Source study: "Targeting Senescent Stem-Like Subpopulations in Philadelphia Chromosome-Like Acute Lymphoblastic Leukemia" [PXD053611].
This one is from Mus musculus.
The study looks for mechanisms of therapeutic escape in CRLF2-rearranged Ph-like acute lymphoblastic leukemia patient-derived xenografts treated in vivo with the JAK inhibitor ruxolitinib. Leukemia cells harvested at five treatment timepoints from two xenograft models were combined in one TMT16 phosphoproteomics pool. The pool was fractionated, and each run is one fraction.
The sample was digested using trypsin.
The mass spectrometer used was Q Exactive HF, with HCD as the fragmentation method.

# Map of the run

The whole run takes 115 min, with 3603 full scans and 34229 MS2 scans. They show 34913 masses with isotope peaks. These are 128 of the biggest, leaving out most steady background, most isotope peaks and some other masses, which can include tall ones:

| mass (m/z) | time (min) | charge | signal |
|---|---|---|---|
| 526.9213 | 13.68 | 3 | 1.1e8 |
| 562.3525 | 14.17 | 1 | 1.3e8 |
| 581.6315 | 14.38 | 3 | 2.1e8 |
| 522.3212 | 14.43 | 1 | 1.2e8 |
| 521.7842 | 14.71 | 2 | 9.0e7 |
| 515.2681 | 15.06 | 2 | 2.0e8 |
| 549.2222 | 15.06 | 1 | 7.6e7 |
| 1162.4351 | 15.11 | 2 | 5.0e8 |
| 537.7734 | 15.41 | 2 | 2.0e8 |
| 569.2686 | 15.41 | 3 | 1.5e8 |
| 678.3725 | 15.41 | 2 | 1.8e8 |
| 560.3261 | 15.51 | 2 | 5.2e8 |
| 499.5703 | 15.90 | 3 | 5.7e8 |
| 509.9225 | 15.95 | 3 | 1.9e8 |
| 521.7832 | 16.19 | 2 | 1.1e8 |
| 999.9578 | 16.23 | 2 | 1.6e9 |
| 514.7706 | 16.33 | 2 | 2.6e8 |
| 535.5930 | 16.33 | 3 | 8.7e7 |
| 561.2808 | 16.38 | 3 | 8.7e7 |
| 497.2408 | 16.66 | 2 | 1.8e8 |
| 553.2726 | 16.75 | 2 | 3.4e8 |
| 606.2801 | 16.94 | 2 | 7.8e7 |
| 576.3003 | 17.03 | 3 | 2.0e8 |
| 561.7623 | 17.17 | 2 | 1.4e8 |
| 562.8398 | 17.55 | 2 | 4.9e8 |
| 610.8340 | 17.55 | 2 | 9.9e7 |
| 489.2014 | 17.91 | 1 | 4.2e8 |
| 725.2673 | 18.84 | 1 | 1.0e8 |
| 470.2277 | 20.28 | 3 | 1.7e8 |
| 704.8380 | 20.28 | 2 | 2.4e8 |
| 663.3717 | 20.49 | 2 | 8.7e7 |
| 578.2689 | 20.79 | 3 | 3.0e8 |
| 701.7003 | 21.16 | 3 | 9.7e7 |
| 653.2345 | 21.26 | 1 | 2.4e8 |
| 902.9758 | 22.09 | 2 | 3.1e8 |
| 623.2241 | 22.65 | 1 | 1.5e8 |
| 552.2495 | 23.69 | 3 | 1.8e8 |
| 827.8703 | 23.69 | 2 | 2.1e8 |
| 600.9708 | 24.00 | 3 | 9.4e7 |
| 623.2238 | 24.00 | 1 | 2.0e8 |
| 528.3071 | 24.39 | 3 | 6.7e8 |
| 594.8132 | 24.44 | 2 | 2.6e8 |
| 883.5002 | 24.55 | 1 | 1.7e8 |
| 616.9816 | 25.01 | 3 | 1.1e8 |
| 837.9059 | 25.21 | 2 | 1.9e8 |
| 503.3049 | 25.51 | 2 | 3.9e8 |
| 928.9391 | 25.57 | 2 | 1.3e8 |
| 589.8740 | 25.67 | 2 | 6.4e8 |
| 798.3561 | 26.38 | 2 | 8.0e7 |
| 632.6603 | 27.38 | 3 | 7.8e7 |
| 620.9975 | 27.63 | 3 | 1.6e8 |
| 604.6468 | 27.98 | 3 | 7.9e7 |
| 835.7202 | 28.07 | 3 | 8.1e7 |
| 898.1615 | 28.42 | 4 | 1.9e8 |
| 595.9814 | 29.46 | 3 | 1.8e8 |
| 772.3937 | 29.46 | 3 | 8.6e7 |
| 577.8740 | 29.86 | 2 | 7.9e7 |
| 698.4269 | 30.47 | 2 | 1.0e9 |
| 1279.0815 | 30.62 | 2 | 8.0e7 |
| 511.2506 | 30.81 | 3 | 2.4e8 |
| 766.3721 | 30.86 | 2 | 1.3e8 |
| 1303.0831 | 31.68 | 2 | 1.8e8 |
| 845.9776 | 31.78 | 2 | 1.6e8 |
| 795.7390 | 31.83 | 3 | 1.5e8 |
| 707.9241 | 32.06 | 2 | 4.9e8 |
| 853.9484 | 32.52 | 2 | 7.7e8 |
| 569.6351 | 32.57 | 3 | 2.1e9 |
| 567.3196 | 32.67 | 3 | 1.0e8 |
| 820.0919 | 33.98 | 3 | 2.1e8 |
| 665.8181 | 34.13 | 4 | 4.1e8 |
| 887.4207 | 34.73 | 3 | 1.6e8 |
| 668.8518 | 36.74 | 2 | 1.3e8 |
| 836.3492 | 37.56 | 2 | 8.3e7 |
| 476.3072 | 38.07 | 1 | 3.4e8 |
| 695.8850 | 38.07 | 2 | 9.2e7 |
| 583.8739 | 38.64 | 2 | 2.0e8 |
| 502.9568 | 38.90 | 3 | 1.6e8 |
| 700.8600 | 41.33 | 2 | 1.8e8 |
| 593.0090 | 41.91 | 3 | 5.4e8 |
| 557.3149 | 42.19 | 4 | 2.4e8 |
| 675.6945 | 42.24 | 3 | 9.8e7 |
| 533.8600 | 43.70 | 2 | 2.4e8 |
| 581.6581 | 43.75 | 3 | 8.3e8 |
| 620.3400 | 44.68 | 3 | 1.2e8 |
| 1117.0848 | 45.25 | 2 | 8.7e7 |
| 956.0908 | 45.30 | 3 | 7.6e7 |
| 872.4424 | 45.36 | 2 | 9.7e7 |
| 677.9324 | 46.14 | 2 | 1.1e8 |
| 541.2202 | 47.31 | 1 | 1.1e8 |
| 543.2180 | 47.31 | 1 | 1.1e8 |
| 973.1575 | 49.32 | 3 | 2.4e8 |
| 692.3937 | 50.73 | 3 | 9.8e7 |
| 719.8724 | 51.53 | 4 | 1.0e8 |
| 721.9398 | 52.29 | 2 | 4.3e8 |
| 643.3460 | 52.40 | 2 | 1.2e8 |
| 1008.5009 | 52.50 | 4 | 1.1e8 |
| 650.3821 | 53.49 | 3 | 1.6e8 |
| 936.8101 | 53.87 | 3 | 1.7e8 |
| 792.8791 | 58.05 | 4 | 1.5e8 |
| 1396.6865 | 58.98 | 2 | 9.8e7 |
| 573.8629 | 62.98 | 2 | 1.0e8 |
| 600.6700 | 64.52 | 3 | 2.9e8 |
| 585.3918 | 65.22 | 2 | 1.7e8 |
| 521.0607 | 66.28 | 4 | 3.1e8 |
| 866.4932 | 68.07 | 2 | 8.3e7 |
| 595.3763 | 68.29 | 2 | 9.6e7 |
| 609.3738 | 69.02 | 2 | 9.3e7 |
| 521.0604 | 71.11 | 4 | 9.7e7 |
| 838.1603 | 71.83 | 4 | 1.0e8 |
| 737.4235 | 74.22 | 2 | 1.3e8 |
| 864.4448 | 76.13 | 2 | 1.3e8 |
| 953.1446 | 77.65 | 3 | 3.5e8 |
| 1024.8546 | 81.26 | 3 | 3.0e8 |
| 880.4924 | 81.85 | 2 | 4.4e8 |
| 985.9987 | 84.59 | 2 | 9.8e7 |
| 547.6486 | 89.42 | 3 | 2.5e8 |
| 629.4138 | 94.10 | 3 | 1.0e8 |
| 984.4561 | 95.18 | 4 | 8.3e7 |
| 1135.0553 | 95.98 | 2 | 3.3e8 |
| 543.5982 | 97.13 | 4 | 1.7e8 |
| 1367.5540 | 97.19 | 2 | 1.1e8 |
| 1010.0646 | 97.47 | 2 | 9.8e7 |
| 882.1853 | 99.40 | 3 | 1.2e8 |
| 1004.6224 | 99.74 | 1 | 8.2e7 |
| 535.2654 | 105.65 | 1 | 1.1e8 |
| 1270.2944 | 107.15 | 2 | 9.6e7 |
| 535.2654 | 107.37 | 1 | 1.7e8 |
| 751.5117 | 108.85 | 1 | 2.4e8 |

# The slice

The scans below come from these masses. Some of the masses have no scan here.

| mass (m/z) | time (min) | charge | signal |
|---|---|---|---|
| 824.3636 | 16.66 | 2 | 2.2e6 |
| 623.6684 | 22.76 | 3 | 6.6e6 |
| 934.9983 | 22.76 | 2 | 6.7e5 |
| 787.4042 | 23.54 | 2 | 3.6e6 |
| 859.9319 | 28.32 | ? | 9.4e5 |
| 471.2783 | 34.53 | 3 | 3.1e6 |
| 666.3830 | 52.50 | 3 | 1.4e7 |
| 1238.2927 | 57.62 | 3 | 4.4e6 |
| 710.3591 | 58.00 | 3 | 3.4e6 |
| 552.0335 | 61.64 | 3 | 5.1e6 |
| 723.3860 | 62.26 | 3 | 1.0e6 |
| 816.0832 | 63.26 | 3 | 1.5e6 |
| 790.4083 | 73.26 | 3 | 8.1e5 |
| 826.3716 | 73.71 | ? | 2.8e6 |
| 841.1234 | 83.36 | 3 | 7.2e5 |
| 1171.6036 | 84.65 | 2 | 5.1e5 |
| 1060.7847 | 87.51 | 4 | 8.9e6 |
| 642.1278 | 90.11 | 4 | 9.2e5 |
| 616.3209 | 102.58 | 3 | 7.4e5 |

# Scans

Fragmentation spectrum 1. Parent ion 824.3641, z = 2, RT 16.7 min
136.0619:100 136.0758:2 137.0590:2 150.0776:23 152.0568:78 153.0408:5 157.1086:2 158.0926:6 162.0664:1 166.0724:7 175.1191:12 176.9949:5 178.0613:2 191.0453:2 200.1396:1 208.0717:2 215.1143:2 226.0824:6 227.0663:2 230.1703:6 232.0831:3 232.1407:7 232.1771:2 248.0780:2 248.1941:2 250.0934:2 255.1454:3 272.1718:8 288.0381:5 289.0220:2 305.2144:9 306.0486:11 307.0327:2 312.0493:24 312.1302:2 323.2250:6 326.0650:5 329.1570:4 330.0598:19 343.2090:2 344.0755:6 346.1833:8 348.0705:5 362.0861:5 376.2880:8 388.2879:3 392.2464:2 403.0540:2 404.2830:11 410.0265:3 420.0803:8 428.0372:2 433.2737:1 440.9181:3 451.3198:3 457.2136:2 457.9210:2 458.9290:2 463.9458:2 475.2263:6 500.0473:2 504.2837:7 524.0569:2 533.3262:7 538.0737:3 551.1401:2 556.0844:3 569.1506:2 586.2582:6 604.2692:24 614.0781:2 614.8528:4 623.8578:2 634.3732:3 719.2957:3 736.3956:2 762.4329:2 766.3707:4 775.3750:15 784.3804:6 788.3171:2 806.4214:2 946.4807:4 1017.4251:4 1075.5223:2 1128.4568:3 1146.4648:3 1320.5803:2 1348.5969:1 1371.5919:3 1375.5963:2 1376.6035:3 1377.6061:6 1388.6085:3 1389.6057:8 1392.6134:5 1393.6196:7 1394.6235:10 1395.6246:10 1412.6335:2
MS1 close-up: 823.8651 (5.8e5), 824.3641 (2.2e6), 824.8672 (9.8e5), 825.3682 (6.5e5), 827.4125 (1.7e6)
Interpreted peaks: y1 (175.12), y2 (232.14), y3 (346.18), y4 (475.23), y5 (604.27), y6 (719.30), b1 (404.28), b2 (533.33), b3 (634.37), b4 (762.43), y1-H2O (157.11), y1-NH3 (158.09), y2-NH3 (215.11), y3-NH3 (329.16), y4-H2O (457.21), y5-H2O (586.26), y7-H3PO4 (788.32), y9-H3PO4 (1017.43), y10-H3PO4 (1146.46), b6-H3PO4 (946.48), b7-H3PO4 (1075.52), a1 (376.29), p-H3PO4++ (775.38), whole tag (305.21)
What it could be:
1. (+304.21)-VETQS(+79.97)DEENGR - firm, 99%

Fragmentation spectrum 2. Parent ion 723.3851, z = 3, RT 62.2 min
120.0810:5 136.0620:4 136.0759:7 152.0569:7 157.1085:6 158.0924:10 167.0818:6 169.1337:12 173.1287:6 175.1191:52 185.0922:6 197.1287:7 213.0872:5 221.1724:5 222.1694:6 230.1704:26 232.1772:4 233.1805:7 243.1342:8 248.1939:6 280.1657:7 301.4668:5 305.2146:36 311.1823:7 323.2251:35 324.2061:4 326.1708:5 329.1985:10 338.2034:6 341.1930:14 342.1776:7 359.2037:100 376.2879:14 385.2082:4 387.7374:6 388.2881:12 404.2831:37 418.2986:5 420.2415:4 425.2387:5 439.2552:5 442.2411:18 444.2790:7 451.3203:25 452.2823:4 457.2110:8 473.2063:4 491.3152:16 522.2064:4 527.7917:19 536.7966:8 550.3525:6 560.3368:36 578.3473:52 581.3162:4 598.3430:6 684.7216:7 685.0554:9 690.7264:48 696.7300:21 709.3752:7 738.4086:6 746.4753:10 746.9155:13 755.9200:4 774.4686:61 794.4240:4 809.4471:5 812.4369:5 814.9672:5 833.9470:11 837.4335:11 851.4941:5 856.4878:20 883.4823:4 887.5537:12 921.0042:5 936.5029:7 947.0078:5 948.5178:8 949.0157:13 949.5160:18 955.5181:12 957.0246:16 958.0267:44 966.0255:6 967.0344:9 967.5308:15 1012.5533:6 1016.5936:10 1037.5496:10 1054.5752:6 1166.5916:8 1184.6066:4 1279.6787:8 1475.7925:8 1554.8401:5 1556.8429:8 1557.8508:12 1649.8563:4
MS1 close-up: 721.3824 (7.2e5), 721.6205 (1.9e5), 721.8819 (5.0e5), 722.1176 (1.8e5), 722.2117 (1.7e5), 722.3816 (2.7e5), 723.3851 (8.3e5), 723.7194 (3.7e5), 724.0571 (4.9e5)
Interpreted peaks: y1 (175.12), y3 (359.20), b1 (404.28), b2 (491.32), b3 (578.35), b5 (774.47), b6 (887.55), b7 (1016.59), b12++ (814.97), y1-H2O (157.11), y1-NH3 (158.09), y3-H2O (341.19), y3-NH3 (342.18), y4-H3PO4 (442.24), y4-H2O (522.21), y5-H3PO4 (598.34), y9-H3PO4 (1054.58), y9-H3PO4++ (527.79), y13-H3PO4++ (746.92), y15-H3PO4++ (833.95), b3-H2O (560.34), b13-H3PO4++ (856.49), a1 (376.29), a3 (550.35), a5 (746.48), p-H3PO4+++ (690.73), int SP-H2O (167.08), int PV-CO (169.13), int SP (185.09), int PV (197.13), int LE (243.13), int PVLE (439.26), whole tag (305.21)
What it could be:
1. (+304.21)-VSSPVLETVQQRT(+79.97)PSR - firm, 98%

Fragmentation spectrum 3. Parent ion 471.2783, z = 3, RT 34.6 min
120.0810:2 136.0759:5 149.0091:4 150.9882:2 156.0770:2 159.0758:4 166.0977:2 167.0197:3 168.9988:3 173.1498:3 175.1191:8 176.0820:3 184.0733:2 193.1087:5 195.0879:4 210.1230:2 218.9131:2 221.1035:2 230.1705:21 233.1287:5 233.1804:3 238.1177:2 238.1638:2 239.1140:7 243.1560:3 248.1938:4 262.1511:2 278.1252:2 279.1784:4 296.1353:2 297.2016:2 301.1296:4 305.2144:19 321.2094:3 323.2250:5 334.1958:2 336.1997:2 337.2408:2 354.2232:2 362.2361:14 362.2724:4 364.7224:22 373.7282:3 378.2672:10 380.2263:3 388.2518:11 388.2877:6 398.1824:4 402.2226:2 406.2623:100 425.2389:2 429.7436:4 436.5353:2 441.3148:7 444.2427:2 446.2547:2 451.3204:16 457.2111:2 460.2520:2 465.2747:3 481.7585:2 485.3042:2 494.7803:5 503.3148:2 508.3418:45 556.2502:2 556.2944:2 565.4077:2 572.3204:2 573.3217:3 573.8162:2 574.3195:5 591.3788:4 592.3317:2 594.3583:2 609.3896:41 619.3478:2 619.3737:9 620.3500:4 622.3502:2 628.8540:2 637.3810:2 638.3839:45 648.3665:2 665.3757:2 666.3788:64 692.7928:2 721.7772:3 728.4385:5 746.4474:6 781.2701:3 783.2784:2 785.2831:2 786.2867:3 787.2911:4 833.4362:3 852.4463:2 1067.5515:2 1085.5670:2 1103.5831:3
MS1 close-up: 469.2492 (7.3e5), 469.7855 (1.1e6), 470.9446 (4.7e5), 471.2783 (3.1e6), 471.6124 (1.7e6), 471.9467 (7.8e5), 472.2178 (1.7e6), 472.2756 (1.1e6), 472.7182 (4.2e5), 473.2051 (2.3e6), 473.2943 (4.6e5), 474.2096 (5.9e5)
Interpreted peaks: y1 (451.32), y2 (508.34), y3 (609.39), y4 (746.45), y4++ (373.73), b1 (406.26), b2 (503.31), b3 (666.38), b4++ (402.22), y3-H2O (591.38), y4-H2O (728.44), y4-H2O++ (364.72), y5-H2O++ (446.25), y6-H2O++ (494.78), b2-H2O (485.30), b3-H2O (648.37), a1 (378.27), a3 (638.38), p-H2O+++ (465.27), int TG (159.08), int HT-H2O (221.10), int HT (239.11), int HTG-H2O (278.13), int HTG (296.14), int YH (301.13), int PYH (398.18), int PYHTG (556.25), immonium Y (136.08), whole tag (305.21)
What it could be:
1. (+304.21)-TPYHTGK(+304.21) - firm, 99%

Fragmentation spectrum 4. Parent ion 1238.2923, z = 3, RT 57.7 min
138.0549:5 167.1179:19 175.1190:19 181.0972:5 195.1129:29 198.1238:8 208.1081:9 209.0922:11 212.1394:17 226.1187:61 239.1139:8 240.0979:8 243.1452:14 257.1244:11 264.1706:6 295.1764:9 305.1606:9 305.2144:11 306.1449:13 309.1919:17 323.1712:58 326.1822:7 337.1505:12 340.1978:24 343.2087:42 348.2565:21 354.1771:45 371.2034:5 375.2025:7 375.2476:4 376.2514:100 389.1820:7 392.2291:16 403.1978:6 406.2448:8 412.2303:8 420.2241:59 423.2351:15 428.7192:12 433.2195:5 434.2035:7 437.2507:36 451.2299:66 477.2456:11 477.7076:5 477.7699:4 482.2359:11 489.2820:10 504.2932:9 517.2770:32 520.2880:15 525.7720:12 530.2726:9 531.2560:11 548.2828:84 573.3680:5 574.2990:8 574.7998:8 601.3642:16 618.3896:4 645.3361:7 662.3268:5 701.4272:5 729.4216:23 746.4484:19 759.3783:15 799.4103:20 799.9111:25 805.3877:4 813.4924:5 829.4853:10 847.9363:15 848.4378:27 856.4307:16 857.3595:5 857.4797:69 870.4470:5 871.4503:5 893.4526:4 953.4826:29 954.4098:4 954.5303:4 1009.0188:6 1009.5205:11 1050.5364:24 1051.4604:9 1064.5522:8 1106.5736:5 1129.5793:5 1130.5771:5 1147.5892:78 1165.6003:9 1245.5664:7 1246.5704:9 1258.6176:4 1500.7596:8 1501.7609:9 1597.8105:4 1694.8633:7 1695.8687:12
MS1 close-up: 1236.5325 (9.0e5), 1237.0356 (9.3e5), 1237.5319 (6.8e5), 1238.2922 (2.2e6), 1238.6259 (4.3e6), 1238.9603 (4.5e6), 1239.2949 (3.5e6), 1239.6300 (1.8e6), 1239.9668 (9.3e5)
Interpreted peaks: y1 (175.12), y3 (343.21), y7 (857.36), y8 (954.41), y8++ (477.71), y9 (1051.46), y11 (1245.57), b1 (376.25), b3 (601.36), b4 (729.42), b5 (857.48), b6 (954.53), y3-NH3 (326.18), y4-H3PO4 (412.23), y6-H3PO4 (662.33), y7-H3PO4 (759.38), y8-H3PO4 (856.43), y8-H3PO4++ (428.72), y9-H3PO4 (953.48), y9-H3PO4++ (477.25), y10-H3PO4 (1050.54), y10-H3PO4++ (525.77), y11-H3PO4 (1147.59), y11-H3PO4++ (574.30), y14-H3PO4 (1500.76), y15-H3PO4 (1597.81), y15-H3PO4++ (799.41), y16-H3PO4 (1694.86), y16-H3PO4++ (847.94), y19-H3PO4++ (1009.02), a1 (348.26), a3 (573.37), a4 (701.43), a5 (829.49), int QPP (323.17), int PQQ (354.18), int QPPP (420.22), int QQPP (451.23), int PQQQ (482.24), int PPPPQ (517.28), int PPPQQ (548.28), int PPPQQP (645.34), whole tag (305.21), y11-H3PO4++ 13C (574.80), y15-H3PO4++ 13C (799.91), y16-H3PO4++ 13C (848.44), y19-H3PO4++ 13C (1009.52), y11 13C (1246.57), y14-H3PO4 13C (1501.76), y16-H3PO4 13C (1695.87)
What it could be:
1. (+304.21)-APQQQPPPQQPPPPQPPPQQPPPPPSYS(+79.97)PAR - good, 95%

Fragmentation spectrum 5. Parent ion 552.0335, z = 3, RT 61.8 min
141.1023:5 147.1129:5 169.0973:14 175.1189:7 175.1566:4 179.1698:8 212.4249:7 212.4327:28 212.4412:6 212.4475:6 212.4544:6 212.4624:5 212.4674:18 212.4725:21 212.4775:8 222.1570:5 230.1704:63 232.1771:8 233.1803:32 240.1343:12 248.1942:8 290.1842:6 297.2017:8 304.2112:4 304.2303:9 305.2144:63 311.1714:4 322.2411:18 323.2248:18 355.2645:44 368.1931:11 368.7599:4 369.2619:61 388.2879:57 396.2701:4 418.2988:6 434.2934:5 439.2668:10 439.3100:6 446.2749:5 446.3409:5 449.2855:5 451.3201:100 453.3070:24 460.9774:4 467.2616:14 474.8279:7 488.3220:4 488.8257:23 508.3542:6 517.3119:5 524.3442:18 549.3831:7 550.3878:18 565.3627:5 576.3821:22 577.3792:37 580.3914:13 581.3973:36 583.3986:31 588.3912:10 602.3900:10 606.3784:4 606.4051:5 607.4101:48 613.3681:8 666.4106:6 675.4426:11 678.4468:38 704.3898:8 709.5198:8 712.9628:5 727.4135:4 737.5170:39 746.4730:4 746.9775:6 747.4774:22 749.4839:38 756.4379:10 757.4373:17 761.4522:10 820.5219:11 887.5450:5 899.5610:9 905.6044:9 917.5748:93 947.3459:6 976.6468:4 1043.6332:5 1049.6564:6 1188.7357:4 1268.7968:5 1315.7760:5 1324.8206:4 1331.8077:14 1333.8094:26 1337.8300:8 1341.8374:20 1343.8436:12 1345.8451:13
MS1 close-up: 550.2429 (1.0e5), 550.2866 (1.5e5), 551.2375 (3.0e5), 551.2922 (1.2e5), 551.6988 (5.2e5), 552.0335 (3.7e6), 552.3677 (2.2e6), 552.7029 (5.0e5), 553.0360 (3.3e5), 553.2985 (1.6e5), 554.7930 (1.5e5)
Interpreted peaks: y1 (451.32), y2 (550.39), y3 (607.41), y3++ (304.21), y4 (678.45), y5 (749.48), y6 (820.52), y7 (917.57), b1 (737.52), b1++ (369.26), b3 (905.60), b3++ (453.31), b4 (976.65), b4++ (488.83), b5++ (524.34), b7++ (602.39), y1-NH3 (434.29), a1 (709.52), int PAA (240.13), int PAAA (311.17), int PAAAG (368.19), int PAAAGV (467.26), whole tag (305.21)
What it could be:
1. (+304.21)-K(+304.21)PAAAGVK(+304.21) - firm, 99%

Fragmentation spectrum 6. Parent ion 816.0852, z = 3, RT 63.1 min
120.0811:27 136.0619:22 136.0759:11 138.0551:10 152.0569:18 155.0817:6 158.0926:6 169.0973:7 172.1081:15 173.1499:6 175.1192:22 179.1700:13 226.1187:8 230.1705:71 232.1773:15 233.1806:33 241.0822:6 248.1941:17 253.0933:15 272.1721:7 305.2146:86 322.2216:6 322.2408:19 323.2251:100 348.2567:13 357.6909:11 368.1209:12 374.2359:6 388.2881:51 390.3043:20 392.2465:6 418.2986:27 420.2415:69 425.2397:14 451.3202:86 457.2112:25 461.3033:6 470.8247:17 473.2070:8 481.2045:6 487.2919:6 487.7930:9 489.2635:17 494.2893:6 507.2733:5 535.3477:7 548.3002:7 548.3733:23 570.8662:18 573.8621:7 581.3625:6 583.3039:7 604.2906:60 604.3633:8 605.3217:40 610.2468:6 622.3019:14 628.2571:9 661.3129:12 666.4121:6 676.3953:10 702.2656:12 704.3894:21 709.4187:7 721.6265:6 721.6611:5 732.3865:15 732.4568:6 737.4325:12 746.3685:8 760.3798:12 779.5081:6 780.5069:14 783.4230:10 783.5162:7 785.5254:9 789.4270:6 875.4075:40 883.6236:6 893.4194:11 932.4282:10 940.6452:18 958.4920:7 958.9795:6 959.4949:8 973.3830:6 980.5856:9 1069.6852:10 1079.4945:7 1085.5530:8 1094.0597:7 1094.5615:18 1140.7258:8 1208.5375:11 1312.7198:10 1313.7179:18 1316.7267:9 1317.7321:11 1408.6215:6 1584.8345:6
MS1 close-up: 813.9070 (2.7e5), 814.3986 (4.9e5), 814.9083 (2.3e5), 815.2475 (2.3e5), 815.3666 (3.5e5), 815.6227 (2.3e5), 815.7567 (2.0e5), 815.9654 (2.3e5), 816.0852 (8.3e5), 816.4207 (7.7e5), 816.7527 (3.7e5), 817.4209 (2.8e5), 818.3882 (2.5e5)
Interpreted peaks: y1 (451.32), y2 (883.62), y3 (940.65), y3++ (470.82), y4 (1069.69), y4++ (535.35), y5 (1140.73), y5++ (570.87), y8++ (737.43), b1 (420.24), b3 (702.27), b6 (973.38), b2-H3PO4 (489.26), b3-H3PO4 (604.29), b4-H3PO4 (661.31), b5-H3PO4 (760.38), b6-H3PO4 (875.41), b7-H3PO4 (932.43), b8-H3PO4 (1079.49), b9-H3PO4 (1208.54), b11-H3PO4 (1408.62), a1 (392.25), p-H3PO4+++ (783.42), immonium F (120.08), whole tag (305.21)
What it could be:
1. (+304.21)-DS(+79.97)DGVDGFEAEGK(+304.21)K(+304.21) - firm, 99%

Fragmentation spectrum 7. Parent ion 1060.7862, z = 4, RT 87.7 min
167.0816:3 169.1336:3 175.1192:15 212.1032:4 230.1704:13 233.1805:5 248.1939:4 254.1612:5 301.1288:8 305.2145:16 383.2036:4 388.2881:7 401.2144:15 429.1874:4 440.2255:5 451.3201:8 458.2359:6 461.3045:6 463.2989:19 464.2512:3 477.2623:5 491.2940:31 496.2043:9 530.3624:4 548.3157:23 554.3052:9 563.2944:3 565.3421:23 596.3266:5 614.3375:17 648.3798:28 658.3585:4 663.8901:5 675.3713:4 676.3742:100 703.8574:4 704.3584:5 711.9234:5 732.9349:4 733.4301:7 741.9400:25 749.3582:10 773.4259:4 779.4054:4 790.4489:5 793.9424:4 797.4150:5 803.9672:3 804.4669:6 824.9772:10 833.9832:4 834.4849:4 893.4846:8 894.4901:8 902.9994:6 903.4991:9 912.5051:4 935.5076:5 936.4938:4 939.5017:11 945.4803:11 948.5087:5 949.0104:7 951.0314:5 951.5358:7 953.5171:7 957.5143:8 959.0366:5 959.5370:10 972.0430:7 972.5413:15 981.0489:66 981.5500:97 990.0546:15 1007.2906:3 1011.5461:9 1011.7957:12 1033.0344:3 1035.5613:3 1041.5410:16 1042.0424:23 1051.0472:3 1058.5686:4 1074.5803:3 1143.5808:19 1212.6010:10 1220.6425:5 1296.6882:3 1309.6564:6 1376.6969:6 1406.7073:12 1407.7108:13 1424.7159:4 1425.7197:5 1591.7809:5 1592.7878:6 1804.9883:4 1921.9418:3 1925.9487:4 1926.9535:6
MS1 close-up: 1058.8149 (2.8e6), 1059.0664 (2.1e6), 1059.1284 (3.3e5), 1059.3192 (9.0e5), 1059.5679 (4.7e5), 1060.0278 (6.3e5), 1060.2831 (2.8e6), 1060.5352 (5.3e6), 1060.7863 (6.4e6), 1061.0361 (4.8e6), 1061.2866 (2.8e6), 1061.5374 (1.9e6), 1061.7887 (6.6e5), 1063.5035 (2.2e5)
Interpreted peaks: y1 (175.12), y3 (401.21), y5 (614.34), y8 (953.52), y8++ (477.26), y10++ (741.94), y25++ (1592.79), b1 (491.29), b2 (548.32), b3 (676.37), b4 (773.43), b6 (957.51), y3-H2O (383.20), y5-H2O (596.33), y8-H2O (935.51), y10-H2O++ (732.93), y10-NH3++ (733.43), y12-H3PO4++ (824.98), y15-H3PO4++ (981.05), b3-H2O (658.36), b6-H2O (939.50), b12-H3PO4++ (793.94), b15-H3PO4++ (948.51), b17-H3PO4++ (1041.54), a1 (463.30), a3 (648.38), int PN (212.10), int PR (254.16), int EGRP (440.23), int PPDAD (496.20), int PK(+304.21) (530.36), int PRPPD (563.29), whole tag (305.21), b15-H3PO4++ 13C (949.01), y15-H3PO4++ 13C (981.55), b17-H3PO4++ 13C (1042.04)
What it could be:
1. (+304.21)-WGQPPSPT(+79.97)PVPRPPDADPNTPS(+79.97)PK(+304.21)PLEGRPER via the M+2 peak - fair, 75%
2. (+304.21)-WGQPPSPT(+79.97)PVPRPPDADPNT(+79.97)PSPK(+304.21)PLEGRPER via the M+2 peak - speculative, 15%
3. (+304.21)-WGQPPS(+79.97)PTPVPRPPDADPNTPS(+79.97)PK(+304.21)PLEGRPER via the M+2 peak - speculative, 10%

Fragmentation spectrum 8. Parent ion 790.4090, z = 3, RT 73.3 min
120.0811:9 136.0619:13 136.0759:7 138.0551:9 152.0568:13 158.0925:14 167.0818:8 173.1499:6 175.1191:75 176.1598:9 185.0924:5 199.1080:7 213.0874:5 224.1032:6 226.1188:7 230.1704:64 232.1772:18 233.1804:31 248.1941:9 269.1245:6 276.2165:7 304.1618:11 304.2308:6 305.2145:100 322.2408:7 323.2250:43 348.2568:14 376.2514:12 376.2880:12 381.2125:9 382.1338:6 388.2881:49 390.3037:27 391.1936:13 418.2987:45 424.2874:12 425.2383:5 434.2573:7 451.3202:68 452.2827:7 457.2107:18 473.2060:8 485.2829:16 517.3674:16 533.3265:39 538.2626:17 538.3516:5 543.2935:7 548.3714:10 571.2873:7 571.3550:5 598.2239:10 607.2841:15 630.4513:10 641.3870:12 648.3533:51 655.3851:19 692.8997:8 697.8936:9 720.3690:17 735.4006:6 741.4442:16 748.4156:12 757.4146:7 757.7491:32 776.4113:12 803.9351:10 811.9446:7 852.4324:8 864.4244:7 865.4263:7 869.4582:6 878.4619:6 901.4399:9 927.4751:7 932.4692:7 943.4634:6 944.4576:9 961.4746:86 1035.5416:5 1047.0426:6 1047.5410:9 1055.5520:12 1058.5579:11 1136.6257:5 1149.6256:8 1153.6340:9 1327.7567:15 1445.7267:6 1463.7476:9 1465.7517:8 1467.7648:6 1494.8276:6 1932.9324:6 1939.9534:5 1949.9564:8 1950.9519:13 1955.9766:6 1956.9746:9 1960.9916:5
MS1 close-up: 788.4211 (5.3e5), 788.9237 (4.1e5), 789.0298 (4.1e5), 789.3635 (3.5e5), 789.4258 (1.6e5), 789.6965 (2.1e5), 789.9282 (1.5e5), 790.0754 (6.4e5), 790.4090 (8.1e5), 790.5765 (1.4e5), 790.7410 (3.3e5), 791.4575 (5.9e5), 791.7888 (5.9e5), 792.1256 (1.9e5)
Interpreted peaks: y1 (175.12), y2 (304.16), y3 (391.19), y4 (538.26), b1 (418.30), b2 (533.33), b3 (648.35), b4 (776.41), b6++ (655.39), y1-NH3 (158.09), y5-H3PO4 (607.28), y6-H3PO4 (720.37), y8-H3PO4 (864.42), y9-H3PO4 (961.47), y11-H3PO4 (1494.83), y12-H3PO4++ (811.94), y13-H3PO4++ (869.46), b12-NH3 (1960.99), a1 (390.30), a4 (748.42), p-H3PO4+++ (757.41), immonium F (120.08), whole tag (305.21), p-H3PO4+++ 13C (757.75), y8-H3PO4 13C (865.43)
What it could be:
1. (+304.21)-LDDQTK(+304.21)PGSLS(+79.97)FSER via the M+1 peak - firm, 98%

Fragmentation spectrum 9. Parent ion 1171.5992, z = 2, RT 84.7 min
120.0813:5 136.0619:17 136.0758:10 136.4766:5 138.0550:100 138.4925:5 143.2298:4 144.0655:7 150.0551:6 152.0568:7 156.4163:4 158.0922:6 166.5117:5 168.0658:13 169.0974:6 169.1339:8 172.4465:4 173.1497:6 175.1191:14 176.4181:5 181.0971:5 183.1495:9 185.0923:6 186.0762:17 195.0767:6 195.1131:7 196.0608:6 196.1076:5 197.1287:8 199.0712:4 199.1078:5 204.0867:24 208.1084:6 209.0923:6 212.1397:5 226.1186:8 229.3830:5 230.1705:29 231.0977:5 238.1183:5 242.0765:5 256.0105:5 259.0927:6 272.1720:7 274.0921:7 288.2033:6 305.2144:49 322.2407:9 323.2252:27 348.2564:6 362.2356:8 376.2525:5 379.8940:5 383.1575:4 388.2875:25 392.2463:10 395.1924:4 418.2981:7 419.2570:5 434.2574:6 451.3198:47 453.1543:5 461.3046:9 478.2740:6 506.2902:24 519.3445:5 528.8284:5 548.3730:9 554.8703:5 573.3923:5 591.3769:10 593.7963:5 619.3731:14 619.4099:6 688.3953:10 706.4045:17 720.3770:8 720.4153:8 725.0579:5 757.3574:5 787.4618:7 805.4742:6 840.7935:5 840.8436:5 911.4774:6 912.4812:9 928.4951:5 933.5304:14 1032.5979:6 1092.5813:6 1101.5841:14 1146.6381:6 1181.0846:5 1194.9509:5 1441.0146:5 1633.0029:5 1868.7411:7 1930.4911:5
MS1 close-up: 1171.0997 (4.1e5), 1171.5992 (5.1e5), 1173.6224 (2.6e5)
Interpreted peaks: b1 (362.24), b2 (419.26), b3 (506.29), b4 (619.37), b5 (706.40), b6 (805.47), b7 (933.53), b8 (1032.60), b9 (1146.64), y5-H3PO4 (911.48), b5-H2O (688.40), b6-H2O (787.46), a4 (591.38), immonium F (120.08), whole tag (305.21), y5-H3PO4 13C (912.48)
What it could be:
1. (+304.21)-GGSISVQVNSVK(+304.21)FDS(+79.97)E via the M+1 peak - fair, 75%
2. (+304.21)-GGSISVQVNS(+79.97)VK(+304.21)FDSE via the M+1 peak - speculative, 5%
3. anything else - speculative, 20%

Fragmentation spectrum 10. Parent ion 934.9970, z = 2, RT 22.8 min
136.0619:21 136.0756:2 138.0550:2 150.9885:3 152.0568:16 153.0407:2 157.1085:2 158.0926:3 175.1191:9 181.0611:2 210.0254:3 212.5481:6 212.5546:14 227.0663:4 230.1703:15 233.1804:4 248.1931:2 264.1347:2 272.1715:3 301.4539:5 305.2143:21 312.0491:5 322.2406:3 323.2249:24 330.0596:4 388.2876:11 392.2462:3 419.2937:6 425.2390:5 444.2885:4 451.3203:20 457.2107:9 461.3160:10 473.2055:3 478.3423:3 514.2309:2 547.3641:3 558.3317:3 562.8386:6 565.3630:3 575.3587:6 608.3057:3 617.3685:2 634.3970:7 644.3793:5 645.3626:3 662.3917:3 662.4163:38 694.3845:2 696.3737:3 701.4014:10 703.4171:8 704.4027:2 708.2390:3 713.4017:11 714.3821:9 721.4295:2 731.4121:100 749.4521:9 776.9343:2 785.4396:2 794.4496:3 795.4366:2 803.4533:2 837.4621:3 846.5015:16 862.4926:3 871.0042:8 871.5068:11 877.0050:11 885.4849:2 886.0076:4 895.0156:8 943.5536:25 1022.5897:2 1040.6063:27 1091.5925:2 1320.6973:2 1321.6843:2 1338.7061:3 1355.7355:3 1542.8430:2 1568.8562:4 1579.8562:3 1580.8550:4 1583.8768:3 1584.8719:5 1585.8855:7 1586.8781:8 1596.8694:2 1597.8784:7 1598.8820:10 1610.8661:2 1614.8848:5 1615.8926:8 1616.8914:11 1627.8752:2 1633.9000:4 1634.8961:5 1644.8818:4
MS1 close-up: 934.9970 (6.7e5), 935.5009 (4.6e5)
Interpreted peaks: y1 (451.32), y2 (565.36), y3 (662.42), y4 (749.45), y5 (846.50), y6 (943.55), y7 (1040.61), b1 (461.32), b2 (575.36), b3 (662.39), b2-NH3 (558.33), b3-H2O (644.38), b3-NH3 (645.36), b4-H3PO4 (731.41), b10-H3PO4 (1320.70), a2 (547.36), a3 (634.40), p-H3PO4++ (886.01), whole tag (305.21)
What it could be:
1. (+304.21)-RNSS(+79.97)PPPSPNK(+304.21) - firm, 99%

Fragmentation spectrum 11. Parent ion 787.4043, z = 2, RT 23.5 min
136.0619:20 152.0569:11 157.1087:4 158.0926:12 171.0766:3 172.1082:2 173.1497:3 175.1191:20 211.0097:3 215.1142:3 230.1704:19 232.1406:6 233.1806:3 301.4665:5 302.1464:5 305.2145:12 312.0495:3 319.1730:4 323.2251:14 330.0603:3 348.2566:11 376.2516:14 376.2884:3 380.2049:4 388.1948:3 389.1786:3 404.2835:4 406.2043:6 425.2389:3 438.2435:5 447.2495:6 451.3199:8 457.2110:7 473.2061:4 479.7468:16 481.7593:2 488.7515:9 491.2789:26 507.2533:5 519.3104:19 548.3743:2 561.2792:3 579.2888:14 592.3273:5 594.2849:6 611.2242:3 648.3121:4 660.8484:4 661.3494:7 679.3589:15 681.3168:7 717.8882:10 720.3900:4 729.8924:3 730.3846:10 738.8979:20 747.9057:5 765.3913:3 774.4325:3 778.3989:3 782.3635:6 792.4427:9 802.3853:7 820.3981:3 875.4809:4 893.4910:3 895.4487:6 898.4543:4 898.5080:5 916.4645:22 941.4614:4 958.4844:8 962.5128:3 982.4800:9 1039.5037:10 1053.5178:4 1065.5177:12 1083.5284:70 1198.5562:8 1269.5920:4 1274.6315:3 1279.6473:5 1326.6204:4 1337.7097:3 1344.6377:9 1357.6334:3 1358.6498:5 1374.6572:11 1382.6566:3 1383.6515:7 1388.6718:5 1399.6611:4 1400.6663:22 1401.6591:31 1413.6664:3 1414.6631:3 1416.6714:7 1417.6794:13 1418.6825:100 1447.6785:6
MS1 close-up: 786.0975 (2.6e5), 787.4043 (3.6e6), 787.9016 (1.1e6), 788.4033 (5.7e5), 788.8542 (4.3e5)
Interpreted peaks: y1 (175.12), y2 (232.14), y3 (319.17), y4 (406.20), y5 (507.25), y6 (594.28), y7 (681.32), y8 (782.36), y9 (895.45), y10 (982.48), y11 (1083.53), y12 (1198.56), b1 (376.25), b2 (491.28), b3 (592.33), b4 (679.36), b5 (792.44), b6 (893.49), y1-H2O (157.11), y1-NH3 (158.09), y2-NH3 (215.11), y3-NH3 (302.15), y4-H2O (388.19), y4-NH3 (389.18), y11-H2O (1065.52), b4-H2O (661.35), b5-H2O (774.43), b6-H2O (875.48), b7-H2O (962.51), a1 (348.26), p-H2O++ (778.40), whole tag (305.21)
What it could be:
1. (+304.21)-ADTSLTSSTSSGR - firm, 99%

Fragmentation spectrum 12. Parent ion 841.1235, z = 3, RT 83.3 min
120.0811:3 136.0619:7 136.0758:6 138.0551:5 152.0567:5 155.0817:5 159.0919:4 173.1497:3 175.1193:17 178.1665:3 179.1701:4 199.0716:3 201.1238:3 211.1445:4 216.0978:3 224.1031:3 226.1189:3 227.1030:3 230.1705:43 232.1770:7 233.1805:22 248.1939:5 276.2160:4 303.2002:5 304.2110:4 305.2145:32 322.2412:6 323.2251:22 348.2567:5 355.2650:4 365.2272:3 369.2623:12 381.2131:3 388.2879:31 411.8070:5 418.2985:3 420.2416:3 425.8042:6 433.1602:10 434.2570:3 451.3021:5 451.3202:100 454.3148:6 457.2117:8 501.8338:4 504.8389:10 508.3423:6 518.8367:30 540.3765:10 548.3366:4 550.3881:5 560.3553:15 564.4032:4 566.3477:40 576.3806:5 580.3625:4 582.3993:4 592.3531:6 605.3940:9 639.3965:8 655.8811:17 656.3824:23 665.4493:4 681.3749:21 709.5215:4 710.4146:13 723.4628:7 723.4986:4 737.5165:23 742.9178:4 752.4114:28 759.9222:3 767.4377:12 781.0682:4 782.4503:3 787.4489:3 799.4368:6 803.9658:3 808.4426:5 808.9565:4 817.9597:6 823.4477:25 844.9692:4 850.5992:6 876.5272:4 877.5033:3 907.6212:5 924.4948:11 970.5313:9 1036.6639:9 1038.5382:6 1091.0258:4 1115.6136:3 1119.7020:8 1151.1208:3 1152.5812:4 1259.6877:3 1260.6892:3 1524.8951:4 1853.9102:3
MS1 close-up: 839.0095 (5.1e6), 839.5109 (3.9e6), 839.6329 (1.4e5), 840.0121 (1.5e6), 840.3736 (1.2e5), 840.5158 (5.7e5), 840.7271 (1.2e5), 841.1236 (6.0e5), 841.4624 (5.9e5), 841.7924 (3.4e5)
Interpreted peaks: y1 (451.32), y2 (566.35), y3 (681.37), y4 (752.41), y5 (823.45), y6 (924.49), y7 (1038.54), y8 (1152.58), b1 (737.52), b1++ (369.26), b2 (850.60), b2++ (425.80), b3 (907.62), b3++ (454.31), b4 (1036.66), b4++ (518.84), b5++ (592.35), b8++ (799.44), y2-H2O (548.34), b5-CH4SO (1119.70), a1 (709.52), immonium W (159.09), whole tag (305.21)
What it could be:
1. (+304.21)-K(+304.21)LGEM(+15.99)WNNTAADDK(+304.21) - firm, 99%

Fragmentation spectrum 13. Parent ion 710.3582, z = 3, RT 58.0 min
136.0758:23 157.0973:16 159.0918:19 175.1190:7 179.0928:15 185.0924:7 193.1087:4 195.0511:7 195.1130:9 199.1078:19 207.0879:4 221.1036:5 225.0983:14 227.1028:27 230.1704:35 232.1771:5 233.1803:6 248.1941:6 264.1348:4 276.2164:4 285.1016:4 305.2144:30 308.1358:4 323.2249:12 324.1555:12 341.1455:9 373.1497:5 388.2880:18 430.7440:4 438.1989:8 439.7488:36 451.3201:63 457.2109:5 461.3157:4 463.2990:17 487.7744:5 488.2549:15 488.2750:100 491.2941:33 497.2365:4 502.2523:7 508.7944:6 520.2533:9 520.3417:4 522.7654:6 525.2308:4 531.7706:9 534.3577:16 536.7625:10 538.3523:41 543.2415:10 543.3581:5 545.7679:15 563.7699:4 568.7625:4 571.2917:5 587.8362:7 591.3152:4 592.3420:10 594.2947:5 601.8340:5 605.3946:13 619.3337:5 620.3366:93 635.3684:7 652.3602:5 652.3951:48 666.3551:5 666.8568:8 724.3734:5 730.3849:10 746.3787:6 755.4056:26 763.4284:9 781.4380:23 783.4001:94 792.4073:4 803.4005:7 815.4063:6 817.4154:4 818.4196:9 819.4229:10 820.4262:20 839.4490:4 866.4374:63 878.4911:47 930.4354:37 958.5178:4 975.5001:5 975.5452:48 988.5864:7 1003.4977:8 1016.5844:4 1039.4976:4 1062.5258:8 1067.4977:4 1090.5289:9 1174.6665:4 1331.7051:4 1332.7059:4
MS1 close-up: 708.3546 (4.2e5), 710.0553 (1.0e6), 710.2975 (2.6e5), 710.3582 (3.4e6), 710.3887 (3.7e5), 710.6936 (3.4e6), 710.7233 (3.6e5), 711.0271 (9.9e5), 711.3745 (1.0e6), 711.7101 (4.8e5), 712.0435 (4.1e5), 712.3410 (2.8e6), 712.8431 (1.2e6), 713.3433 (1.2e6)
Interpreted peaks: y1 (451.32), y2 (538.35), y3 (652.40), y4 (781.44), y5 (878.49), y5++ (439.75), y6 (975.55), y6++ (488.28), b1 (491.29), b2 (620.34), b3 (783.40), b4 (930.44), b5 (1067.50), y2-H2O (520.34), y3-NH3 (635.37), y4-H2O (763.43), y5-H2O++ (430.74), y6-NH3 (958.52), y8-H2O++ (591.32), b4-CH4SO (866.44), b5-CH4SO (1003.50), b6-CH4SO (1090.53), b6-H2O++ (568.76), a1 (463.30), a2 (592.34), a3 (755.41), a5 (1039.50), int SP-CO (157.10), int SP (185.09), int PP (195.11), int PE-CO (199.11), int HS-H2O (207.09), int HS (225.10), int PE (227.10), int M(+15.99)H (285.10), int PPE (324.16), int PEN (341.15), int PPEN (438.20), int PPENS (525.23), immonium Y (136.08), immonium W (159.09), whole tag (305.21)
What it could be:
1. (+304.21)-WEYM(+15.99)HSPPENSK(+304.21) - firm, 99%

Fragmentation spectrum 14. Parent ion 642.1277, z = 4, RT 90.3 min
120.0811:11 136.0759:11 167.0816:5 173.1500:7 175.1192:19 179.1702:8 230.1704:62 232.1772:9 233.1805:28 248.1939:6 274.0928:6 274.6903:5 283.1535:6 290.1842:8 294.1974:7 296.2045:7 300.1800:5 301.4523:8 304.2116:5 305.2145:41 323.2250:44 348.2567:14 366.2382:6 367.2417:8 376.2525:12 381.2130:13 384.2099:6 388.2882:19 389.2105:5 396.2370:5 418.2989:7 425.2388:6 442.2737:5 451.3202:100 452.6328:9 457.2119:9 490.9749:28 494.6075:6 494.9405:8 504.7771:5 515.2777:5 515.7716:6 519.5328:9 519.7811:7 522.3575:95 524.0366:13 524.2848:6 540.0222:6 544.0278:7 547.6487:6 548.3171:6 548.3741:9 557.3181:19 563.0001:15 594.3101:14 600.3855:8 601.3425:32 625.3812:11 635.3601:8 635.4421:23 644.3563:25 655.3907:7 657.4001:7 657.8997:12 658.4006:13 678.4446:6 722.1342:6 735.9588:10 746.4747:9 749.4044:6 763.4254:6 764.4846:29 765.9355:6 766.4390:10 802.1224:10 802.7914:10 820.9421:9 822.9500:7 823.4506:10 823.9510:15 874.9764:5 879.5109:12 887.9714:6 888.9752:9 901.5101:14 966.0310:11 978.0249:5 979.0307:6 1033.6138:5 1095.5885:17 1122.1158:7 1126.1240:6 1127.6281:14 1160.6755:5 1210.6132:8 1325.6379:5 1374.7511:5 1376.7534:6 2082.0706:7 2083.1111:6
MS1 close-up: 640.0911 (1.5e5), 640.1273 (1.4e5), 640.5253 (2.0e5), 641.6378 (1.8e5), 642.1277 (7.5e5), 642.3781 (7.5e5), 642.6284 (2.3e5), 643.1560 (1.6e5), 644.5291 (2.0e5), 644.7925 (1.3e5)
Interpreted peaks: y1 (451.32), y2 (522.36), y3 (635.44), y4 (764.48), y5 (879.51), y7 (1095.59), y8 (1210.61), y9 (1325.64), y11++++ (548.32), b1 (376.25), b4++ (678.44), b4+++ (452.63), b5++ (735.96), b5+++ (490.97), b7+++ (563.00), b8++ (901.51), b8+++ (601.34), b9++ (966.03), b9+++ (644.36), y4-H2O (746.47), a1 (348.26), whole tag (305.21)
What it could be:
1. (+304.21)-AK(+304.21)K(+304.21)DDTDDEIAK(+304.21) - firm, 99%

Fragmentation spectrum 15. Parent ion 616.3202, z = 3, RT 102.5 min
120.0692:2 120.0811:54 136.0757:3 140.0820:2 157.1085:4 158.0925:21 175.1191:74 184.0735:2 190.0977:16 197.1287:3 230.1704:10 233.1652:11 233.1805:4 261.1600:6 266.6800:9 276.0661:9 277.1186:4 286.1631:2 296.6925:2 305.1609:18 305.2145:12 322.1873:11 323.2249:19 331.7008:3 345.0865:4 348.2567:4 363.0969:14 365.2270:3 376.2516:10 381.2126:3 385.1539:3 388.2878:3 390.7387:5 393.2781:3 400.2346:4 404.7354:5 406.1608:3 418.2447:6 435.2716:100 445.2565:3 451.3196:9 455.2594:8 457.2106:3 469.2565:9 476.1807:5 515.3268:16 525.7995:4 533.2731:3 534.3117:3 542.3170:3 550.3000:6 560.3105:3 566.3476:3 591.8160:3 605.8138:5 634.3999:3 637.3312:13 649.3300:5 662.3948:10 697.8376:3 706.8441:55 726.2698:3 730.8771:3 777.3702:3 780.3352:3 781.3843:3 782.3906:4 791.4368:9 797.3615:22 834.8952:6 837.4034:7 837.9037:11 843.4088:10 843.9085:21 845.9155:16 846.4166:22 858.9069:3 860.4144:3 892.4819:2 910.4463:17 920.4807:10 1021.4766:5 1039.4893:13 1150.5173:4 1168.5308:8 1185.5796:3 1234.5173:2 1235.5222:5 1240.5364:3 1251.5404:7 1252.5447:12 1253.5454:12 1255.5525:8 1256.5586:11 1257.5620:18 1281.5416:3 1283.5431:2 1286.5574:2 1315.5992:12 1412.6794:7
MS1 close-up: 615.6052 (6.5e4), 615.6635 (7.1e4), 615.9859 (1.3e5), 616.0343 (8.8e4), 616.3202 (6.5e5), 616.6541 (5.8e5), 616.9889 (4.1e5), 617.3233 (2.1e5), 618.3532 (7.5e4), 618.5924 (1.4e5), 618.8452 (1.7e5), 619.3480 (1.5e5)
Interpreted peaks: y1 (175.12), y2 (322.19), y3 (435.27), y4 (550.30), y5 (637.33), y6 (797.36), y7 (910.45), y8 (1039.49), y9 (1168.53), y10 (1315.60), b1 (376.25), b2++ (266.68), b4++ (404.74), b5++ (469.26), b6++ (525.80), b7++ (605.81), b8++ (649.33), b9 (1412.68), b9++ (706.84), y1-H2O (157.11), y1-NH3 (158.09), y2-NH3 (305.16), y3-NH3 (418.24), y4-NH3 (533.27), y6-NH3 (780.34), y8-H2O (1021.48), y9-H2O (1150.52), b2-NH3 (515.33), b3-NH3 (662.39), b3-NH3++ (331.70), b4-NH3 (791.44), b5-NH3 (920.48), b9-H2O++ (697.84), a1 (348.26), int LF-CO (233.17), int LF (261.16), int FE (277.12), int C(+57.02)SD-H2O (345.09), int C(+57.02)SD (363.10), int FEE (406.16), int LC(+57.02)SD (476.18), immonium F (120.08), whole tag (305.21)
What it could be:
1. (+304.21)-ARFEELC(+57.02)SDLFR - firm, 99%

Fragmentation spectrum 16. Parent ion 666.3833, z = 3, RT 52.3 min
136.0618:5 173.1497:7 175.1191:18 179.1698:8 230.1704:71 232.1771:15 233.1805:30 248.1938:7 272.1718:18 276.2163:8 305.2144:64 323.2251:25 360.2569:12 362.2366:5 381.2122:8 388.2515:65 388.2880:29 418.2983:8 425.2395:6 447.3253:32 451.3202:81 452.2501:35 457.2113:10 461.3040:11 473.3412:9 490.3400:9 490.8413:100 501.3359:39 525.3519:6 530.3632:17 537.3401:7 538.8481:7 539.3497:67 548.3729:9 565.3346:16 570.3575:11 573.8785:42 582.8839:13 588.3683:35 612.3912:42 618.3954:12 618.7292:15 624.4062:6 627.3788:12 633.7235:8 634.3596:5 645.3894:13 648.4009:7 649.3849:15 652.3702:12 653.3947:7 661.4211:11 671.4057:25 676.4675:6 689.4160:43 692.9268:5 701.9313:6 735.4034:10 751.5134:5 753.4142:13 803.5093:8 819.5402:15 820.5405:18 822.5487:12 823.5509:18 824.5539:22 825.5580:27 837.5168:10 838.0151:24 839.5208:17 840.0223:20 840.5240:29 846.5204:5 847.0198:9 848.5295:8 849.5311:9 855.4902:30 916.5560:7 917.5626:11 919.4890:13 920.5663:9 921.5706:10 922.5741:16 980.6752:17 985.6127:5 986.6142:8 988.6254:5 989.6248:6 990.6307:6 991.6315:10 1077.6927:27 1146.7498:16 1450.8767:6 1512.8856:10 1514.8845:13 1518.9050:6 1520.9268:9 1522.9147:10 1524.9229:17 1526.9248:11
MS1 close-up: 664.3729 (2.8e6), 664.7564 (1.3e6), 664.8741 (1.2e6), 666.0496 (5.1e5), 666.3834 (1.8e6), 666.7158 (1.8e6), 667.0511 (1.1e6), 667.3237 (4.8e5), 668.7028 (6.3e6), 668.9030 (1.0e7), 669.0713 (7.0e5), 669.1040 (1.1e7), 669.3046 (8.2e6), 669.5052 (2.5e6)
Interpreted peaks: y1 (451.32), y3 (980.68), y3++ (490.84), b1 (452.25), b2 (565.33), b3 (652.37), b4 (753.41), y4-H3PO4++ (525.35), y5-H3PO4 (1146.75), y5-H3PO4++ (573.88), y6-H3PO4++ (624.41), b2-CH4SO (501.34), b3-CH4SO (588.37), b3-H2O (634.36), b4-CH4SO (689.42), b4-H2O (735.40), b6-H3PO4 (919.49), a2 (537.34), p-H3PO4+++ (633.72), whole tag (305.21)
What it could be:
1. (+304.21)-M(+15.99)ISTPS(+79.97)PK(+304.21)K(+304.21) - firm, 99%

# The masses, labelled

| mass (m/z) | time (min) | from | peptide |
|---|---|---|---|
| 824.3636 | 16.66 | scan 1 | (+304.21)-VETQS(+79.97)DEENGR |
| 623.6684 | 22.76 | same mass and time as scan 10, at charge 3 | (+304.21)-RNSS(+79.97)PPPSPNK(+304.21) |
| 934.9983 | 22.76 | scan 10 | (+304.21)-RNSS(+79.97)PPPSPNK(+304.21) |
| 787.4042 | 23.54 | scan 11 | (+304.21)-ADTSLTSSTSSGR |
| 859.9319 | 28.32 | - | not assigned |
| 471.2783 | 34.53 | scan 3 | (+304.21)-TPYHTGK(+304.21) |
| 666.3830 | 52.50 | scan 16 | (+304.21)-M(+15.99)ISTPS(+79.97)PK(+304.21)K(+304.21) |
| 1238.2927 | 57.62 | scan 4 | (+304.21)-APQQQPPPQQPPPPQPPPQQPPPPPSYS(+79.97)PAR |
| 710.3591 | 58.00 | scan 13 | (+304.21)-WEYM(+15.99)HSPPENSK(+304.21) |
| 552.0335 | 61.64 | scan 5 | (+304.21)-K(+304.21)PAAAGVK(+304.21) |
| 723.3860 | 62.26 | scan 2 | (+304.21)-VSSPVLETVQQRT(+79.97)PSR |
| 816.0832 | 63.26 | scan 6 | (+304.21)-DS(+79.97)DGVDGFEAEGK(+304.21)K(+304.21) |
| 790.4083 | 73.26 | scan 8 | (+304.21)-LDDQTK(+304.21)PGSLS(+79.97)FSER via the M+1 peak |
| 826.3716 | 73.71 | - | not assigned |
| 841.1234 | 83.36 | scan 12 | (+304.21)-K(+304.21)LGEM(+15.99)WNNTAADDK(+304.21) |
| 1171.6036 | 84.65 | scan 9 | (+304.21)-GGSISVQVNSVK(+304.21)FDS(+79.97)E via the M+1 peak (uncertain) |
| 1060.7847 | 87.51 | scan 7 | (+304.21)-WGQPPSPT(+79.97)PVPRPPDADPNTPS(+79.97)PK(+304.21)PLEGRPER via the M+2 peak (site uncertain) |
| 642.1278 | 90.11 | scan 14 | (+304.21)-AK(+304.21)K(+304.21)DDTDDEIAK(+304.21) |
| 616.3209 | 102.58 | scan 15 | (+304.21)-ARFEELC(+57.02)SDLFR |